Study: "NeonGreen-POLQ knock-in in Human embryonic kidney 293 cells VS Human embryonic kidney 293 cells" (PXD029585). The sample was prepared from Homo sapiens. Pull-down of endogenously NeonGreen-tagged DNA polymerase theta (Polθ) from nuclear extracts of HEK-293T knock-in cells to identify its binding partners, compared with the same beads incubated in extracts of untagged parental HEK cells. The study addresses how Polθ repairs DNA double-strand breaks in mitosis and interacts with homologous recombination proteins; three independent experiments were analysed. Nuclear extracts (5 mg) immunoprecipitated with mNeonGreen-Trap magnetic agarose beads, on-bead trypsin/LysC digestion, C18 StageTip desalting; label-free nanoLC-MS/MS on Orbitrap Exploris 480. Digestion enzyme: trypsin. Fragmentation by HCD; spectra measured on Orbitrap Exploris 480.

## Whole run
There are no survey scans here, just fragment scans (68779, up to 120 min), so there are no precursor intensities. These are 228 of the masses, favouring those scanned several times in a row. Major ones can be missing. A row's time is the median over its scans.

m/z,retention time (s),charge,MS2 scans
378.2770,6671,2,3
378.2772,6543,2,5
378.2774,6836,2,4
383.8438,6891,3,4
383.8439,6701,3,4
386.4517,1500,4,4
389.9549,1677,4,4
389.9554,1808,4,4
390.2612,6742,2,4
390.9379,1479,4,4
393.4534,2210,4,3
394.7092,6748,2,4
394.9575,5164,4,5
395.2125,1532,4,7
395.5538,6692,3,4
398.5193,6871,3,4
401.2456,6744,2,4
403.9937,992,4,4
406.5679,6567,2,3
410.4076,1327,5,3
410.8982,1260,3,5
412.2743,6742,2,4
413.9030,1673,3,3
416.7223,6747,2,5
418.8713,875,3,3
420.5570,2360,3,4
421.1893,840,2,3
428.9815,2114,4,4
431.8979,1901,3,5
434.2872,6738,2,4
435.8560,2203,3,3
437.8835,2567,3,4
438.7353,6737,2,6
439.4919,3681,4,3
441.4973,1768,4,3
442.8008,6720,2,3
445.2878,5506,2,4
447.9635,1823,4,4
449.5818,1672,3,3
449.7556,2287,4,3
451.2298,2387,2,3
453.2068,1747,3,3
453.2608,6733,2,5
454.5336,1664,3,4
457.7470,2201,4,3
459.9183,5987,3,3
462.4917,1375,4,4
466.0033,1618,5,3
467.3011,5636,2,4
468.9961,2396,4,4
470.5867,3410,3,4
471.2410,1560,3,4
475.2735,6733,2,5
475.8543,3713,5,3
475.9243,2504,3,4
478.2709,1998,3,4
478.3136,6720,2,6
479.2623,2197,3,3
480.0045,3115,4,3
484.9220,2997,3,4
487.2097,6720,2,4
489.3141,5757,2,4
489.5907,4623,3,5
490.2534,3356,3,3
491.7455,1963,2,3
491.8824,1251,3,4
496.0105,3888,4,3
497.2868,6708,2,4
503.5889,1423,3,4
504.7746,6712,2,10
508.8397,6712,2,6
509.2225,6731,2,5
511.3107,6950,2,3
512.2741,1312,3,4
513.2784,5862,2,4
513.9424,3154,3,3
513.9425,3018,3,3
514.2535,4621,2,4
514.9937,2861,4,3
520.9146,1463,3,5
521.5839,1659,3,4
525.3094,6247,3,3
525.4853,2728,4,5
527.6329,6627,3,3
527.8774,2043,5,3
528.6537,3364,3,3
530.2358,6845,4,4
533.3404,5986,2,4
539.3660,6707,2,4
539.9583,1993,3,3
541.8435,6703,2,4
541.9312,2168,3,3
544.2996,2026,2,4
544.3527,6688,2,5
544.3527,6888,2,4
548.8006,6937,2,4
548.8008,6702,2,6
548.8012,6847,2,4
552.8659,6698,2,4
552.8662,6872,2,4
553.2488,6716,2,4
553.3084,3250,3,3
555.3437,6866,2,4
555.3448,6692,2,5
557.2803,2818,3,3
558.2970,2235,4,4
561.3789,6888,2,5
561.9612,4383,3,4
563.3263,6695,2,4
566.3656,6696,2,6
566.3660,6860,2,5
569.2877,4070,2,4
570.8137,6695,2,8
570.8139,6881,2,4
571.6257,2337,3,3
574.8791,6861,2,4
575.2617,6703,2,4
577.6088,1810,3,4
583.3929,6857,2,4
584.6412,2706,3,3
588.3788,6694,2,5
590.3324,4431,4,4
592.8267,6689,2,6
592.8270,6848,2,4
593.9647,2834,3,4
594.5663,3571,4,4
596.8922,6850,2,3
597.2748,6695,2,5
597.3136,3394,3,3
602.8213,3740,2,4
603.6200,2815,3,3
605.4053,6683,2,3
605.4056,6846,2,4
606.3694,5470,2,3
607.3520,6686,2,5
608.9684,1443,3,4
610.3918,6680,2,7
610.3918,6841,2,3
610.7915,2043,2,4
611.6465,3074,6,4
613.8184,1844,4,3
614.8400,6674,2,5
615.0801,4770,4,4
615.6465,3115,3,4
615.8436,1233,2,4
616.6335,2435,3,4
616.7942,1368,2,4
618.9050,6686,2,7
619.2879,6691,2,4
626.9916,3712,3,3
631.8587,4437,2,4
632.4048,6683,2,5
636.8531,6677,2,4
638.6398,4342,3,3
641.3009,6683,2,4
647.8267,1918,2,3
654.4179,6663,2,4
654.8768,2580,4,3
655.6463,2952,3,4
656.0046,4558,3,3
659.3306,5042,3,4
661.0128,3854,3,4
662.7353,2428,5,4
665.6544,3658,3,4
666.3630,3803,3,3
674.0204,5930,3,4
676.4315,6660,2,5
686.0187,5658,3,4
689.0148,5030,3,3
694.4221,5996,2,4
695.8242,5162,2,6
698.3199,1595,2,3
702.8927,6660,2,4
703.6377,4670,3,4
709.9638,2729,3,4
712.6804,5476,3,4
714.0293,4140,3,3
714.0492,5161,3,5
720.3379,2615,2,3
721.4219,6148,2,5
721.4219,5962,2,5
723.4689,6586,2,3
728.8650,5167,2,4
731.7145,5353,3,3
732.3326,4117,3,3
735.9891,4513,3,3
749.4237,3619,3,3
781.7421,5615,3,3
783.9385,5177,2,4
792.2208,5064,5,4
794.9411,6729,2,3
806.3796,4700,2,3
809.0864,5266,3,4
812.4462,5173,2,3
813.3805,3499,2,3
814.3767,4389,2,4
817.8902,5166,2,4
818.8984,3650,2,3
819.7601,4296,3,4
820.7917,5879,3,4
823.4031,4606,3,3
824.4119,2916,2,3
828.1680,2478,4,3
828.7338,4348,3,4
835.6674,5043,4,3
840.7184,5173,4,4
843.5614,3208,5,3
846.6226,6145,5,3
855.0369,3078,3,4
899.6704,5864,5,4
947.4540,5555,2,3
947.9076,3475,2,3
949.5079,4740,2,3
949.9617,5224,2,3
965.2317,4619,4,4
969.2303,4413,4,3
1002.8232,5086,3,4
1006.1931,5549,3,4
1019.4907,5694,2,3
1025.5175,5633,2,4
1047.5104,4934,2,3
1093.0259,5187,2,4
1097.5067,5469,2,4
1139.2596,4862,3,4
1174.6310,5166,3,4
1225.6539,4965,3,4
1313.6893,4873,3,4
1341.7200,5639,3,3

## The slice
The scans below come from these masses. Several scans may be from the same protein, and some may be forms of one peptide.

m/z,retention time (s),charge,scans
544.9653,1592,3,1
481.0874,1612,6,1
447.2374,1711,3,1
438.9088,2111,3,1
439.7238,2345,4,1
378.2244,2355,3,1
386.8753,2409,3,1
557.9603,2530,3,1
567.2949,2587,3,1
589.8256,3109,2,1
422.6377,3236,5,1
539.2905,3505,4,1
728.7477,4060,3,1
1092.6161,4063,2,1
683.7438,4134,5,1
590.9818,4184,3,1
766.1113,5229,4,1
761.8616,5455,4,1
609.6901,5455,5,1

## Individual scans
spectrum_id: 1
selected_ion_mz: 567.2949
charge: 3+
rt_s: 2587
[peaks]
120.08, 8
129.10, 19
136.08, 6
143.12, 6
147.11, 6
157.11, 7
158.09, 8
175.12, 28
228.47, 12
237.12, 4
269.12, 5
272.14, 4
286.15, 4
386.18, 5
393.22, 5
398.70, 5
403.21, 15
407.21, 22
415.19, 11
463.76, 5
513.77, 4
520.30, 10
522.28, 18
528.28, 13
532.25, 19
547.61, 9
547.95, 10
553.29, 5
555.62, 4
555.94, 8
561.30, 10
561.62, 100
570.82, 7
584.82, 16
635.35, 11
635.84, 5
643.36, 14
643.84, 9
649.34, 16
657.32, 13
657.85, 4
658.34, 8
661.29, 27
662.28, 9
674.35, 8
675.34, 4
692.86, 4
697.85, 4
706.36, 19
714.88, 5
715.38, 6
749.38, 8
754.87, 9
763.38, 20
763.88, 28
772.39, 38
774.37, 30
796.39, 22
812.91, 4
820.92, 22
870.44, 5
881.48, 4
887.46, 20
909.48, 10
Top candidate: REELERILEENNR
Conf.: near certain
Peak annotations: {"175.12": "y1", "403.21": "y3", "532.25": "y4", "661.29": "y5", "774.37": "y6", "887.46": "y7", "522.28": "y8++", "772.39": "y12++", "286.15": "b2", "415.19": "b3", "528.28": "b4", "657.32": "b5", "407.21": "b6++", "463.76": "b7++", "520.30": "b8++", "584.82": "b9++", "649.34": "b10++", "706.36": "b11++", "763.38": "b12++", "157.11": "y1-H2O", "158.09": "y1-NH3", "272.14": "y2-NH3", "386.18": "y3-NH3", "513.77": "y8-NH3++", "763.88": "y12-NH3++", "269.12": "b2-NH3", "796.39": "b6-NH3", "398.70": "b6-NH3++", "909.48": "b7-NH3", "697.85": "b11-NH3++", "754.87": "b12-NH3++", "561.30": "precursor-H2O+++", "561.62": "precursor-NH3+++"}

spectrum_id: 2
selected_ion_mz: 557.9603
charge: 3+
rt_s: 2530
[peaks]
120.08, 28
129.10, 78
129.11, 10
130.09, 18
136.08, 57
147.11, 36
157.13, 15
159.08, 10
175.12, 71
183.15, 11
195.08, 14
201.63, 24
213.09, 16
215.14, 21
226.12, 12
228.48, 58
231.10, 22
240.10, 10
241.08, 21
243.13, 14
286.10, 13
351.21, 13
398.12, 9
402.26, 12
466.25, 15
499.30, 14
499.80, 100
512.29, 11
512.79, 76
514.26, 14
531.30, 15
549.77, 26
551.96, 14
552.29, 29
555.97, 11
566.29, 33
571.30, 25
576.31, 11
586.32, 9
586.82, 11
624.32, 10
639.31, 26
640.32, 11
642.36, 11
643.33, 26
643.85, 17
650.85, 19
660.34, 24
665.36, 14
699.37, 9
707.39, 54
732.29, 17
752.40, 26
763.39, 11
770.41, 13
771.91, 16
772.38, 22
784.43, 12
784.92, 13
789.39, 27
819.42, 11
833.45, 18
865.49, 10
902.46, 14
Top candidate: EELERILEENNRK
Conf.: near certain
Peak annotations: {"147.11": "y1", "531.30": "y4", "660.34": "y5", "789.39": "y6", "902.46": "y7", "586.32": "y9++", "650.85": "y10++", "707.39": "y11++", "771.91": "y12++", "770.41": "b6", "571.30": "b9++", "763.39": "b12++", "129.10": "y1-H2O", "130.09": "y1-NH3", "514.26": "y4-NH3", "241.08": "b2-H2O", "639.31": "b5-H2O", "752.40": "b6-H2O", "865.49": "b7-H2O", "231.10": "a2", "551.96": "precursor-H2O+++", "552.29": "precursor-NH3+++", "129.11": "R immonium"}

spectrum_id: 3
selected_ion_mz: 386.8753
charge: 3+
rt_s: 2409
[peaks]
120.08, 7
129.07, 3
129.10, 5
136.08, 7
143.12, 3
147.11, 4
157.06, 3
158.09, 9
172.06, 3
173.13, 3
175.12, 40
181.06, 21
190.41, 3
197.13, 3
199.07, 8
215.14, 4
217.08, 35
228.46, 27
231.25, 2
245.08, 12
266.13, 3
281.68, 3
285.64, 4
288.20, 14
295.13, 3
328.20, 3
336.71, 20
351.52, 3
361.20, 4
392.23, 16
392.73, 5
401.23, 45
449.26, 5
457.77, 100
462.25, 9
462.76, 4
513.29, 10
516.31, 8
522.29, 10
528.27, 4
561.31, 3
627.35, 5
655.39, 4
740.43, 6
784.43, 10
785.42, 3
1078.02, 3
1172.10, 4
Top candidate: DEIEREVLR
Conf.: near certain
Peak annotations: {"175.12": "y1", "288.20": "y2", "516.31": "y4", "336.71": "y5++", "401.23": "y6++", "457.77": "y7++", "522.29": "y8++", "245.08": "b2", "158.09": "y1-NH3", "655.39": "y5-NH3", "328.20": "y5-NH3++", "784.43": "y6-NH3", "392.23": "y6-H2O++", "449.26": "y7-NH3++", "513.29": "y8-H2O++", "217.08": "a2"}

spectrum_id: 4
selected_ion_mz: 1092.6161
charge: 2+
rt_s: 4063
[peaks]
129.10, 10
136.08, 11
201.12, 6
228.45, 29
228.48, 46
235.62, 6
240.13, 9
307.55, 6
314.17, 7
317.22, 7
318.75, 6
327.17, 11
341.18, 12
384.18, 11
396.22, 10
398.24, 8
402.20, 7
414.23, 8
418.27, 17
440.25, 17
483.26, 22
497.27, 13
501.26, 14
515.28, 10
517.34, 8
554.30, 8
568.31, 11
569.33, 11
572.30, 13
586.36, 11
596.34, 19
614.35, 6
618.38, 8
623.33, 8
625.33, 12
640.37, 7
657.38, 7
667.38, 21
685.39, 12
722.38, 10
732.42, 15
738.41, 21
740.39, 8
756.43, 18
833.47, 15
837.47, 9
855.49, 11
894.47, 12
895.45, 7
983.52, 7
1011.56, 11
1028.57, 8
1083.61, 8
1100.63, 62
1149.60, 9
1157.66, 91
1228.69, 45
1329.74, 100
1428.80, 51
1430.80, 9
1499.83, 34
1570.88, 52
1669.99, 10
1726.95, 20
Top candidate: LSGTVGVAAVTAGPGLTNTVTAVK
Conf.: near certain
Peak annotations: {"317.22": "y3", "418.27": "y4", "517.34": "y5", "618.38": "y6", "732.42": "y7", "833.47": "y8", "1100.63": "y11", "1157.66": "y12", "1228.69": "y13", "1329.74": "y14", "1428.80": "y15", "1499.83": "y16", "1570.88": "y17", "1726.95": "y19", "201.12": "b2", "515.28": "b6", "614.35": "b7", "685.39": "b8", "756.43": "b9", "855.49": "b10", "129.10": "y1-H2O", "240.13": "b3-H2O", "341.18": "b4-H2O", "440.25": "b5-H2O", "497.27": "b6-H2O", "596.34": "b7-H2O", "667.38": "b8-H2O", "738.41": "b9-H2O", "586.36": "a7", "1083.61": "precursor-H2O++", "327.17": "internal TAGP", "483.26": "internal PGLTN"}

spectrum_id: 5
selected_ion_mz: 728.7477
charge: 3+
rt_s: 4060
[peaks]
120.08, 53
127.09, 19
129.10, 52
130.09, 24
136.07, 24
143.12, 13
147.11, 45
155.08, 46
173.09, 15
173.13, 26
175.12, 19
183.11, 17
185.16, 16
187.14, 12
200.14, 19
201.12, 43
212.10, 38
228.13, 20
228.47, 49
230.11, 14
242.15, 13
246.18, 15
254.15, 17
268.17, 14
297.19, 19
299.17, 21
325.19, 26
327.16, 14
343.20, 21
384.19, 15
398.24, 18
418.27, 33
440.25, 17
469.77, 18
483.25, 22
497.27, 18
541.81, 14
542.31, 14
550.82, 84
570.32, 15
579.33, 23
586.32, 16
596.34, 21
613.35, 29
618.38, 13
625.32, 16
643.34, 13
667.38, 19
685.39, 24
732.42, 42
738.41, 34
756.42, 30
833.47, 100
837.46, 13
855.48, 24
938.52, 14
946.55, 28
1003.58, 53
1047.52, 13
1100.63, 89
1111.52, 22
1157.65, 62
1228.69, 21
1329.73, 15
Same neutral mass as scan 4, in a different charge state and at about the same time. Recurring here: that scan's y4, y6, y7, y8, y11, y12, y13 and y14.
Top candidate: LSGTVGVAAVTAGPGLTNTVTAVK
Conf.: near certain
Peak annotations: {"147.11": "y1", "246.18": "y2", "418.27": "y4", "618.38": "y6", "732.42": "y7", "833.47": "y8", "946.55": "y9", "1003.58": "y10", "1100.63": "y11", "550.82": "y11++", "1157.65": "y12", "579.33": "y12++", "1228.69": "y13", "1329.73": "y14", "201.12": "b2", "685.39": "b8", "756.42": "b9", "129.10": "y1-H2O", "130.09": "y1-NH3", "541.81": "y11-H2O++", "542.31": "y11-NH3++", "570.32": "y12-H2O++", "183.11": "b2-H2O", "440.25": "b5-H2O", "497.27": "b6-H2O", "596.34": "b7-H2O", "667.38": "b8-H2O", "738.41": "b9-H2O", "938.52": "b11-H2O", "173.13": "a2", "127.09": "internal GP-CO", "155.08": "internal GP", "173.09": "internal TA", "212.10": "internal GPG", "228.13": "internal GVA", "230.11": "internal TAG", "242.15": "internal VAA", "268.17": "internal PGL", "299.17": "internal GVAA", "325.19": "internal GPGL", "327.16": "internal TAGP", "343.20": "internal AAVT", "483.25": "internal PGLTN"}

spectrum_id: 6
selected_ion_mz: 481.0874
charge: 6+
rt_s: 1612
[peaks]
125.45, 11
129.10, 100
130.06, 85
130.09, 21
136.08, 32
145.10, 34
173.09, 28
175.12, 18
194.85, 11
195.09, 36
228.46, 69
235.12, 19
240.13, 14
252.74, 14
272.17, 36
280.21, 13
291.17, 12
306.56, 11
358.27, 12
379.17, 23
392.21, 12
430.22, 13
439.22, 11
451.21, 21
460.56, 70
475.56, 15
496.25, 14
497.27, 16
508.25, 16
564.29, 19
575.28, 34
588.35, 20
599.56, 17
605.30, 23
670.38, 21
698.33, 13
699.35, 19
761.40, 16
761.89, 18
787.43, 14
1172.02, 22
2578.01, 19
Top candidate: no confident match

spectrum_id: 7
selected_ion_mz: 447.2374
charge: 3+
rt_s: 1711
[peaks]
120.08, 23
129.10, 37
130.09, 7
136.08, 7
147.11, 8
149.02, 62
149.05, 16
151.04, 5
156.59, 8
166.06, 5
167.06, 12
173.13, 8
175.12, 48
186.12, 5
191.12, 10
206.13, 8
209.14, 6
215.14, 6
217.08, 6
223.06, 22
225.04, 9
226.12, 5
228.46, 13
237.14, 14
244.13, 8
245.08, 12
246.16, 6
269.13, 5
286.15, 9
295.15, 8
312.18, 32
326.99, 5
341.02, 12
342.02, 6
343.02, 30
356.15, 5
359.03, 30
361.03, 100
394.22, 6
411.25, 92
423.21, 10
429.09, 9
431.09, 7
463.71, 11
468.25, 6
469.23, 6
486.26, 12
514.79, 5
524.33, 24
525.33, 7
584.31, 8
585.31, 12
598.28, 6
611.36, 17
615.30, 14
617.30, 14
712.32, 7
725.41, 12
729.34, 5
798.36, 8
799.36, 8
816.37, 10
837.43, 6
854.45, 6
Top candidate: KDEIENSIVHR
Conf.: near certain
Peak annotations: {"175.12": "y1", "312.18": "y2", "156.59": "y2++", "411.25": "y3", "206.13": "y3++", "524.33": "y4", "611.36": "y5", "725.41": "y6", "854.45": "y7", "244.13": "b2", "615.30": "b5", "729.34": "b6", "816.37": "b7", "295.15": "y2-NH3", "394.22": "y3-NH3", "837.43": "y7-NH3", "226.12": "b2-H2O", "356.15": "b3-NH3", "468.25": "b4-H2O", "469.23": "b4-NH3", "712.32": "b6-NH3", "798.36": "b7-H2O"}

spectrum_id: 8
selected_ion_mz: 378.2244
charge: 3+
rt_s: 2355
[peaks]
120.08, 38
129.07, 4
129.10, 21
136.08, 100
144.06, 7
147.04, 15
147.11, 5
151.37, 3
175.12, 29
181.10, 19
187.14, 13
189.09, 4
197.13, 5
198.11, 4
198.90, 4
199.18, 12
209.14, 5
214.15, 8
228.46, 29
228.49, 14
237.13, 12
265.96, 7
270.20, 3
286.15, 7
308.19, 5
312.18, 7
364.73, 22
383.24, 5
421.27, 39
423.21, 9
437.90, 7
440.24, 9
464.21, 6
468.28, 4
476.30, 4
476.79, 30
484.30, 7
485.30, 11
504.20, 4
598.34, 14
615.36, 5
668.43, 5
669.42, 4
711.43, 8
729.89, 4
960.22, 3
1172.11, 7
Top candidate: YQIINGLRR
Conf.: near certain
Peak annotations: {"175.12": "y1", "615.36": "y5", "308.19": "y5++", "364.73": "y6++", "421.27": "y7++", "485.30": "y8++", "484.30": "y4-NH3", "598.34": "y5-NH3", "711.43": "y6-NH3", "476.79": "y8-NH3++", "136.08": "Y immonium"}

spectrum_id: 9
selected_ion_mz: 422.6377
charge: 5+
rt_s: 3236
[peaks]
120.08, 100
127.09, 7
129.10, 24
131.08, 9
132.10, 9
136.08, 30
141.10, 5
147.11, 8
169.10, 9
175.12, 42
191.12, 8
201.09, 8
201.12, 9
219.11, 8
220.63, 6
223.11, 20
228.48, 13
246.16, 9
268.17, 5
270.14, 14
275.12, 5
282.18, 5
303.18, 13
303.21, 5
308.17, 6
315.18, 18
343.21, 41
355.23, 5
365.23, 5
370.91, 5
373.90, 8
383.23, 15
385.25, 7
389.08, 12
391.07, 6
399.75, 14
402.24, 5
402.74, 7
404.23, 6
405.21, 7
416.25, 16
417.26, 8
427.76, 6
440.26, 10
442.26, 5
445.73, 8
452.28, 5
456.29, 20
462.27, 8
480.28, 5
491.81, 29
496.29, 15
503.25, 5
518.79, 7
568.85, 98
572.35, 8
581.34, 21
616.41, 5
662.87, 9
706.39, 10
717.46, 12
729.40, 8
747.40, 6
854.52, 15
Top candidate: TPAIPFASYGLHHTSLLKR
Conf.: near certain
Peak annotations: {"175.12": "y1", "303.21": "y2", "616.41": "y5", "717.46": "y6", "854.52": "y7", "427.76": "y7++", "496.29": "y8++", "581.34": "y10++", "662.87": "y11++", "442.26": "y11+++", "706.39": "y12++", "270.14": "b3", "383.23": "b4", "480.28": "b5", "572.35": "y10-H2O++", "462.27": "b5-H2O", "355.23": "a4", "282.18": "internal PAI", "308.17": "internal GLH", "120.08": "F immonium", "136.08": "Y immonium"}

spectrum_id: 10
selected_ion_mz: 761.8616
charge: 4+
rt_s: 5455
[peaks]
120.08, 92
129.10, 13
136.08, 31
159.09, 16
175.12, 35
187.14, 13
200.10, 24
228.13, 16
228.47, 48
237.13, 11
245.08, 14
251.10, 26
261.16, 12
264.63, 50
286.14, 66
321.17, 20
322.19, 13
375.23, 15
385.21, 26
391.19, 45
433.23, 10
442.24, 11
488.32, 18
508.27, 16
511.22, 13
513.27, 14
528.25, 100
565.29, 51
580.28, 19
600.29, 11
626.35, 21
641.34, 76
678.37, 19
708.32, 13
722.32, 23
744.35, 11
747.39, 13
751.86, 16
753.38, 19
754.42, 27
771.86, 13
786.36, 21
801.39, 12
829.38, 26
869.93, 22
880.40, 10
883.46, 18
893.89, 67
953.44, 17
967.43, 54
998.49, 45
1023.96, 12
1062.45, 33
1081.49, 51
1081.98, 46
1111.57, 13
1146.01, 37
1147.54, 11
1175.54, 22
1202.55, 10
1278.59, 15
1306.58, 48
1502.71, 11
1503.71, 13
Top candidate: SQNRNGEFELMHVDEFIDELLHSER
Conf.: near certain
Peak annotations: {"175.12": "y1", "391.19": "y3", "528.25": "y4", "264.63": "y4++", "641.34": "y5", "321.17": "y5++", "754.42": "y6", "883.46": "y7", "442.24": "y7++", "998.49": "y8", "1111.57": "y9", "1502.71": "y12", "751.86": "y12++", "801.39": "y13++", "869.93": "y14++", "580.28": "y14+++", "600.29": "b5", "786.36": "b7", "1062.45": "b9", "1175.54": "b10", "1306.58": "b11", "722.32": "b12++", "771.86": "b13++", "829.38": "b14++", "893.89": "b15++", "967.43": "b16++", "1023.96": "b17++", "1081.49": "b18++", "1146.01": "b19++", "1202.55": "b20++", "511.22": "y4-NH3", "433.23": "y7-H2O++", "1278.59": "a11", "237.13": "internal HV", "245.08": "internal DE", "261.16": "internal FI", "120.08": "F immonium", "1503.71": "y12 isotope"}

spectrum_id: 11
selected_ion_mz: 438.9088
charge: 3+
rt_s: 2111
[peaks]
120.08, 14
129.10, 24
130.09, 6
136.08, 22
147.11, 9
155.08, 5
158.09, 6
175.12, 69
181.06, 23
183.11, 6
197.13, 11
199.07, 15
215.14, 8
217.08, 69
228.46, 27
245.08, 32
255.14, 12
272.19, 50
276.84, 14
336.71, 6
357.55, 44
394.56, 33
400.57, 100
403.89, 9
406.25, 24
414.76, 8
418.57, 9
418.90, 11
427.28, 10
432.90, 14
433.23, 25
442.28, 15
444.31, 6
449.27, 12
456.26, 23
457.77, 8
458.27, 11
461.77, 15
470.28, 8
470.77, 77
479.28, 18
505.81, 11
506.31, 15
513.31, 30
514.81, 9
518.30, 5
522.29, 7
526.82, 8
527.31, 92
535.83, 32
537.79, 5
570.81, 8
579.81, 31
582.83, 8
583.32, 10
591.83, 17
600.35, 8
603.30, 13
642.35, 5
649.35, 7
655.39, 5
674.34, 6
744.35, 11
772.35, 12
Compared with scan 3, this peptide measures about 156.10 Da heavier. Shared peaks include scan 3's b2 and y1. Shifted by that mass, divided by the ion's charge: that scan's y2 to 444.31 (y3 here), y5++ to 414.76 (y6++ here), y6++ to 479.28 (y7++ here), y7++ to 535.83 (y8++ here), y8++ to 600.35 (y9++ here).
Top candidate: DEIEREVLRR
Conf.: near certain
Peak annotations: {"175.12": "y1", "444.31": "y3", "272.19": "y4++", "336.71": "y5++", "414.76": "y6++", "479.28": "y7++", "535.83": "y8++", "357.55": "y8+++", "600.35": "y9++", "400.57": "y9+++", "245.08": "b2", "772.35": "b6", "570.81": "b9++", "158.09": "y1-NH3", "427.28": "y3-NH3", "655.39": "y5-NH3", "406.25": "y6-NH3++", "470.28": "y7-H2O++", "470.77": "y7-NH3++", "526.82": "y8-H2O++", "527.31": "y8-NH3++", "591.83": "y9-NH3++", "217.08": "a2", "744.35": "a6", "432.90": "precursor-H2O+++", "433.23": "precursor-NH3+++"}

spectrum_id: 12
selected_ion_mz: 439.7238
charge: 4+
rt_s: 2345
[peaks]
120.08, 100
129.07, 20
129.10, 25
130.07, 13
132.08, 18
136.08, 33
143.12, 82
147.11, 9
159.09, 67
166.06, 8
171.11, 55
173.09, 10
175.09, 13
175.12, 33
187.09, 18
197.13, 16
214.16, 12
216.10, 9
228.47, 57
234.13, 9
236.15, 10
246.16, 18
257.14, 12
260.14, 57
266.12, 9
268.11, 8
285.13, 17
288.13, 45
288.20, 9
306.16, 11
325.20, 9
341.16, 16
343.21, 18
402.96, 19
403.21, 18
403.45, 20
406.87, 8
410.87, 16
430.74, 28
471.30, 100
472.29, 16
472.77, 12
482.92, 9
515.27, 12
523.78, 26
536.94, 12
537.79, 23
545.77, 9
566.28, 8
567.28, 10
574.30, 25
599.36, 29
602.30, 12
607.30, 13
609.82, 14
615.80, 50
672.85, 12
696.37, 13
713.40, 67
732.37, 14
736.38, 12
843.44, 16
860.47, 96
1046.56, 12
Top candidate: FHQLPYREMEHLR
Conf.: near certain
Peak annotations: {"175.12": "y1", "288.20": "y2", "567.28": "y8++", "615.80": "y9++", "410.87": "y9+++", "736.38": "y11++", "536.94": "y12+++", "402.96": "y12++++", "285.13": "b2", "607.30": "y9-NH3++", "257.14": "a2", "120.08": "F immonium", "136.08": "Y immonium", "403.21": "y12++++ isotope", "403.45": "y12++++ 2nd isotope"}

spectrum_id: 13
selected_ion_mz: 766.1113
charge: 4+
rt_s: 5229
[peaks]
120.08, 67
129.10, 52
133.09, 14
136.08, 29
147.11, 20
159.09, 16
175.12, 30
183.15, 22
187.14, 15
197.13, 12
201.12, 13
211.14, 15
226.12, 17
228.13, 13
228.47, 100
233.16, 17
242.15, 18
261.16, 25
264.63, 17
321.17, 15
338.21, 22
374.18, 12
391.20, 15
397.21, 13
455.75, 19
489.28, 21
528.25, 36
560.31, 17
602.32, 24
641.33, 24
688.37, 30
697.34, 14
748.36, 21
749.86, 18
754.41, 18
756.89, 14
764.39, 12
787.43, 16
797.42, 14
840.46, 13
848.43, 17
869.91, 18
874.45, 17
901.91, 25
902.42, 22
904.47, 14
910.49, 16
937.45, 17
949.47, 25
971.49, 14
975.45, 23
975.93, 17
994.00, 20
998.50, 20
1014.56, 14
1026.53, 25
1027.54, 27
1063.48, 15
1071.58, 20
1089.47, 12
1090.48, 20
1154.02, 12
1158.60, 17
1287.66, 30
Top candidate: SQNRNGEFELM(+15.99)HVDEFIDELLHSER picked at isotope +1
Conf.: very likely
Peak annotations: {"175.12": "y1", "391.20": "y3", "528.25": "y4", "264.63": "y4++", "641.33": "y5", "321.17": "y5++", "754.41": "y6", "998.50": "y8", "869.91": "y14++", "901.91": "b15++", "1089.47": "b18++", "1154.02": "b19++", "749.86": "precursor-CH4SO++++", "120.08": "F immonium"}

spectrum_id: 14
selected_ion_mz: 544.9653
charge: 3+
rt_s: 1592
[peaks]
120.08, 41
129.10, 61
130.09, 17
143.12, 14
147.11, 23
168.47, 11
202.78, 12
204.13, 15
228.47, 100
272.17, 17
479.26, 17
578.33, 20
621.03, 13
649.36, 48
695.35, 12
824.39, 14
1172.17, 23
Top candidate: no confident match

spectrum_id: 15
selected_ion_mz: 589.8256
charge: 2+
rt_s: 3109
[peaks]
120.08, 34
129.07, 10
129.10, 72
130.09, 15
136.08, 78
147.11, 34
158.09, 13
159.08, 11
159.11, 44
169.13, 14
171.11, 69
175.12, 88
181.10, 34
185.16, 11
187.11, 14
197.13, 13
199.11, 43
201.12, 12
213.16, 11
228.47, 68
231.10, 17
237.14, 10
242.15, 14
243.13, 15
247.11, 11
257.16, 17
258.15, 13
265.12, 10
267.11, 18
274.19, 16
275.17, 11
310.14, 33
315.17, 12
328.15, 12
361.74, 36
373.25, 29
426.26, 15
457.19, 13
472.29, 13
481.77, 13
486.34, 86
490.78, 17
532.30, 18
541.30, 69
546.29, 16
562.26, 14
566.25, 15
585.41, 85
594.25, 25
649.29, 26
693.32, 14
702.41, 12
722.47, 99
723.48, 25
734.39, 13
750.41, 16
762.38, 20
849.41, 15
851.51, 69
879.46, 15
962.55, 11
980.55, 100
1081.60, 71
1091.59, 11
Top candidate: PTEEHVLVVR
Conf.: very likely
Peak annotations: {"175.12": "y1", "274.19": "y2", "373.25": "y3", "486.34": "y4", "585.41": "y5", "722.47": "y6", "361.74": "y6++", "851.51": "y7", "426.26": "y7++", "980.55": "y8", "490.78": "y8++", "1081.60": "y9", "541.30": "y9++", "199.11": "b2", "328.15": "b3", "457.19": "b4", "594.25": "b5", "693.32": "b6", "158.09": "y1-NH3", "257.16": "y2-NH3", "962.55": "y8-H2O", "481.77": "y8-H2O++", "532.30": "y9-H2O++", "181.10": "b2-H2O", "310.14": "b3-H2O", "171.11": "a2", "566.25": "a5", "185.16": "internal VL-CO", "213.16": "internal VL", "231.10": "internal TE", "237.14": "internal HV", "267.11": "internal EH"}

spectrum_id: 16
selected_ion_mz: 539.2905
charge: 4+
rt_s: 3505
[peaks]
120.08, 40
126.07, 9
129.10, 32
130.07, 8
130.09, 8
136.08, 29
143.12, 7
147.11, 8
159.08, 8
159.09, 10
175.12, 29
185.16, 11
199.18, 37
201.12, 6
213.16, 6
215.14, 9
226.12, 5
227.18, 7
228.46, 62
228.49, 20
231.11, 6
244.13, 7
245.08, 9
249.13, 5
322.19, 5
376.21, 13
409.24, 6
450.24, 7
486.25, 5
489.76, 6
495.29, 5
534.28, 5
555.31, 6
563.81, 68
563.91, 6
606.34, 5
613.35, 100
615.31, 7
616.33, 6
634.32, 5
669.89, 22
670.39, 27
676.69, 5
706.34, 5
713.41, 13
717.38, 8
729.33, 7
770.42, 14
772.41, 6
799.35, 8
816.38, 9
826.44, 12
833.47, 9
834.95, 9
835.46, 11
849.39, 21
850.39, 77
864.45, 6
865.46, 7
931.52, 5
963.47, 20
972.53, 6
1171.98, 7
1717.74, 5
Against scan 7, this peptide measures about 814.44 Da heavier. Recurring here: that scan's b2, b5, b6, b7 and y1. Moved by the same mass, divided by the ion's charge: that scan's y2++ to 563.81 (y9++ here), y3++ to 613.35 (y10++ here).
Top candidate: KDEIENSIVHRVQGVFQR
Conf.: near certain
Peak annotations: {"175.12": "y1", "450.24": "y3", "606.34": "y5", "833.47": "y7", "495.29": "y8++", "563.81": "y9++", "376.21": "y9+++", "613.35": "y10++", "409.24": "y10+++", "669.89": "y11++", "713.41": "y12++", "770.42": "y13++", "834.95": "y14++", "244.13": "b2", "486.25": "b4", "615.31": "b5", "729.33": "b6", "816.38": "b7", "972.53": "y8-NH3", "555.31": "y9-NH3++", "826.44": "y14-NH3++", "226.12": "b2-H2O", "799.35": "b7-NH3", "185.16": "internal IV-CO", "201.12": "internal SI", "213.16": "internal IV", "245.08": "internal DE", "120.08": "F immonium", "670.39": "y11++ isotope", "835.46": "y14++ isotope"}

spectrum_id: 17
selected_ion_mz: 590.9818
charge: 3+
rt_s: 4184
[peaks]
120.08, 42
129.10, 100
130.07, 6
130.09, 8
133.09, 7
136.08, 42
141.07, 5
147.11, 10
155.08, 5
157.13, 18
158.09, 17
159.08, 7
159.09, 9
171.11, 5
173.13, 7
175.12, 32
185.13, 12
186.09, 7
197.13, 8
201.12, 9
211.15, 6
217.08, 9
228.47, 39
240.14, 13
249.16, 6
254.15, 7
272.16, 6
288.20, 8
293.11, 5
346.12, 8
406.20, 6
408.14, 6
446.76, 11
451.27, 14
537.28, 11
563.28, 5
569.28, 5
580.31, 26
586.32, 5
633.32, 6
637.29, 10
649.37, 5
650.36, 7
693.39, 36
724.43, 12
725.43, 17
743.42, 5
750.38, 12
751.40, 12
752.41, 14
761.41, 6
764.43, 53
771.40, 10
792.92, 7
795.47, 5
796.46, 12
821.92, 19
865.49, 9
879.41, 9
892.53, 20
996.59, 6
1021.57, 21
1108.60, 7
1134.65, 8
Top candidate: KTDEYLEKALEYLR
Conf.: near certain
Peak annotations: {"175.12": "y1", "288.20": "y2", "451.27": "y3", "580.31": "y4", "693.39": "y5", "764.43": "y6", "892.53": "y7", "446.76": "y7++", "1021.57": "y8", "1134.65": "y9", "649.37": "y10++", "771.40": "y12++", "821.92": "y13++", "637.29": "b5", "750.38": "b6", "879.41": "b7", "158.09": "y1-NH3", "563.28": "y4-NH3", "157.13": "internal AL-CO", "185.13": "internal AL", "217.08": "internal TD", "293.11": "internal EY", "346.12": "internal TDE", "406.20": "internal EYL", "408.14": "internal DEY", "136.08": "Y immonium"}

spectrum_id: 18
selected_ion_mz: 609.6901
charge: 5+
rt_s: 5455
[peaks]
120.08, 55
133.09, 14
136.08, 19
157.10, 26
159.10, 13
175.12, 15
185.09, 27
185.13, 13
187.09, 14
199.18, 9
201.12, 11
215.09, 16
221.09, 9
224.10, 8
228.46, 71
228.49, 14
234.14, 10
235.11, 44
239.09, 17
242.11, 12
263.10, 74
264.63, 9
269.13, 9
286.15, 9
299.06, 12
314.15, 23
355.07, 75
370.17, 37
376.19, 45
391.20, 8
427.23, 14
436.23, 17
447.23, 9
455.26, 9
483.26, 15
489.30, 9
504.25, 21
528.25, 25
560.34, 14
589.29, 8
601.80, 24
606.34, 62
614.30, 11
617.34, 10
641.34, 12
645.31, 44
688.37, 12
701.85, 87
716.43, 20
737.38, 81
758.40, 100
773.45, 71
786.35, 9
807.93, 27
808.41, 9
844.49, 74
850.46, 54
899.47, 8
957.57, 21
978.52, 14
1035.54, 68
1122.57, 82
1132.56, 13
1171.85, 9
Same neutral mass as scan 10, in a different charge state and at about the same time. Recurring here: scan 10's b7, y1, y3, y4, y4++ and y5.
Top candidate: SQNRNGEFELMHVDEFIDELLHSER
Conf.: toss-up
Peak annotations: {"175.12": "y1", "391.20": "y3", "528.25": "y4", "264.63": "y4++", "641.34": "y5", "786.35": "b7", "286.15": "y2-H2O", "235.11": "b4-NH3++", "120.08": "F immonium"}
Apparently also in the isolation window: DFLAGGVAAAISK [z=2] - y2 234.14, b2 263.10, b3 376.19, b4 447.23, b5 504.25, y8 716.43, y9 773.45, y10 844.49

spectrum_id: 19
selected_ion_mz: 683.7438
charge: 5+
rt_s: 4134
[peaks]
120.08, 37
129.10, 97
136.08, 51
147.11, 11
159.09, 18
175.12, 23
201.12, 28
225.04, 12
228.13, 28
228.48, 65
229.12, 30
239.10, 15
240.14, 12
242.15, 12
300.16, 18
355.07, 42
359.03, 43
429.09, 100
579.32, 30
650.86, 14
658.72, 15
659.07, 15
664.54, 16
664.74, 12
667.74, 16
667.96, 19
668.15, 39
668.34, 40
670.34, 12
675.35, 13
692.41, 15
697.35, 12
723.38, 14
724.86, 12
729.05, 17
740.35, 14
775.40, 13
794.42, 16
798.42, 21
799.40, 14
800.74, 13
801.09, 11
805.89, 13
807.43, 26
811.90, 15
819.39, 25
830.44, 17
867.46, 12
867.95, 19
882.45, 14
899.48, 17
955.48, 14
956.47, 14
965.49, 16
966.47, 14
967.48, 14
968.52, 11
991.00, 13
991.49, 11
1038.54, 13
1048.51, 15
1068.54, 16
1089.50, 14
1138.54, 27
Top candidate: unidentified

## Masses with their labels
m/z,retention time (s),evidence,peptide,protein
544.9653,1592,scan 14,unknown,-
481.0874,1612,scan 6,unknown,-
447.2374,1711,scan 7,KDEIENSIVHR,UTP6
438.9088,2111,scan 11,DEIEREVLRR,ARGLU1
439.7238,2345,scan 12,FHQLPYREMEHLR,LETMD1
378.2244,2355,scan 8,YQIINGLRR,SMPD4
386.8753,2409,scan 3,DEIEREVLR,ARGLU1
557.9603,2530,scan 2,EELERILEENNRK,ARGLU1
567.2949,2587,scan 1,REELERILEENNR,ARGLU1
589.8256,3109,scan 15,PTEEHVLVVR,SMPD4
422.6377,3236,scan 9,TPAIPFASYGLHHTSLLKR,SMPD4
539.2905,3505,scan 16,KDEIENSIVHRVQGVFQR,UTP6
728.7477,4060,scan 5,LSGTVGVAAVTAGPGLTNTVTAVK,ILVBL
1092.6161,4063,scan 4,LSGTVGVAAVTAGPGLTNTVTAVK,ILVBL
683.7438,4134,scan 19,unknown,-
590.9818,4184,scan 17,KTDEYLEKALEYLR,SMPD4
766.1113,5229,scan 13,SQNRNGEFELM(+15.99)HVDEFIDELLHSER picked at isotope +1,PRPF38A
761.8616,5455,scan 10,SQNRNGEFELMHVDEFIDELLHSER,PRPF38A
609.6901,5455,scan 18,SQNRNGEFELMHVDEFIDELLHSER (uncertain),"PRPF38A, if the peptide is right"

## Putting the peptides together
- Scans 1, 2, 3 and 11: 4 peptides of Arginine and glutamate-rich protein 1 (ARGLU1, Q9NWB6). These scans cover residues 151-160 and 198-211 of its 273 residues.
- Scans 7 and 16: 2 peptides of U3 small nucleolar RNA-associated protein 6 homolog (UTP6, Q9NYH9). These scans cover residues 81-98 of its 597 residues.
- Scans 8, 9, 15 and 17: 4 peptides of Sphingomyelin phosphodiesterase 4 (SMPD4, Q9NXE4). These scans cover residues 260-278, 361-370, 653-666 and 713-721 of its 866 residues.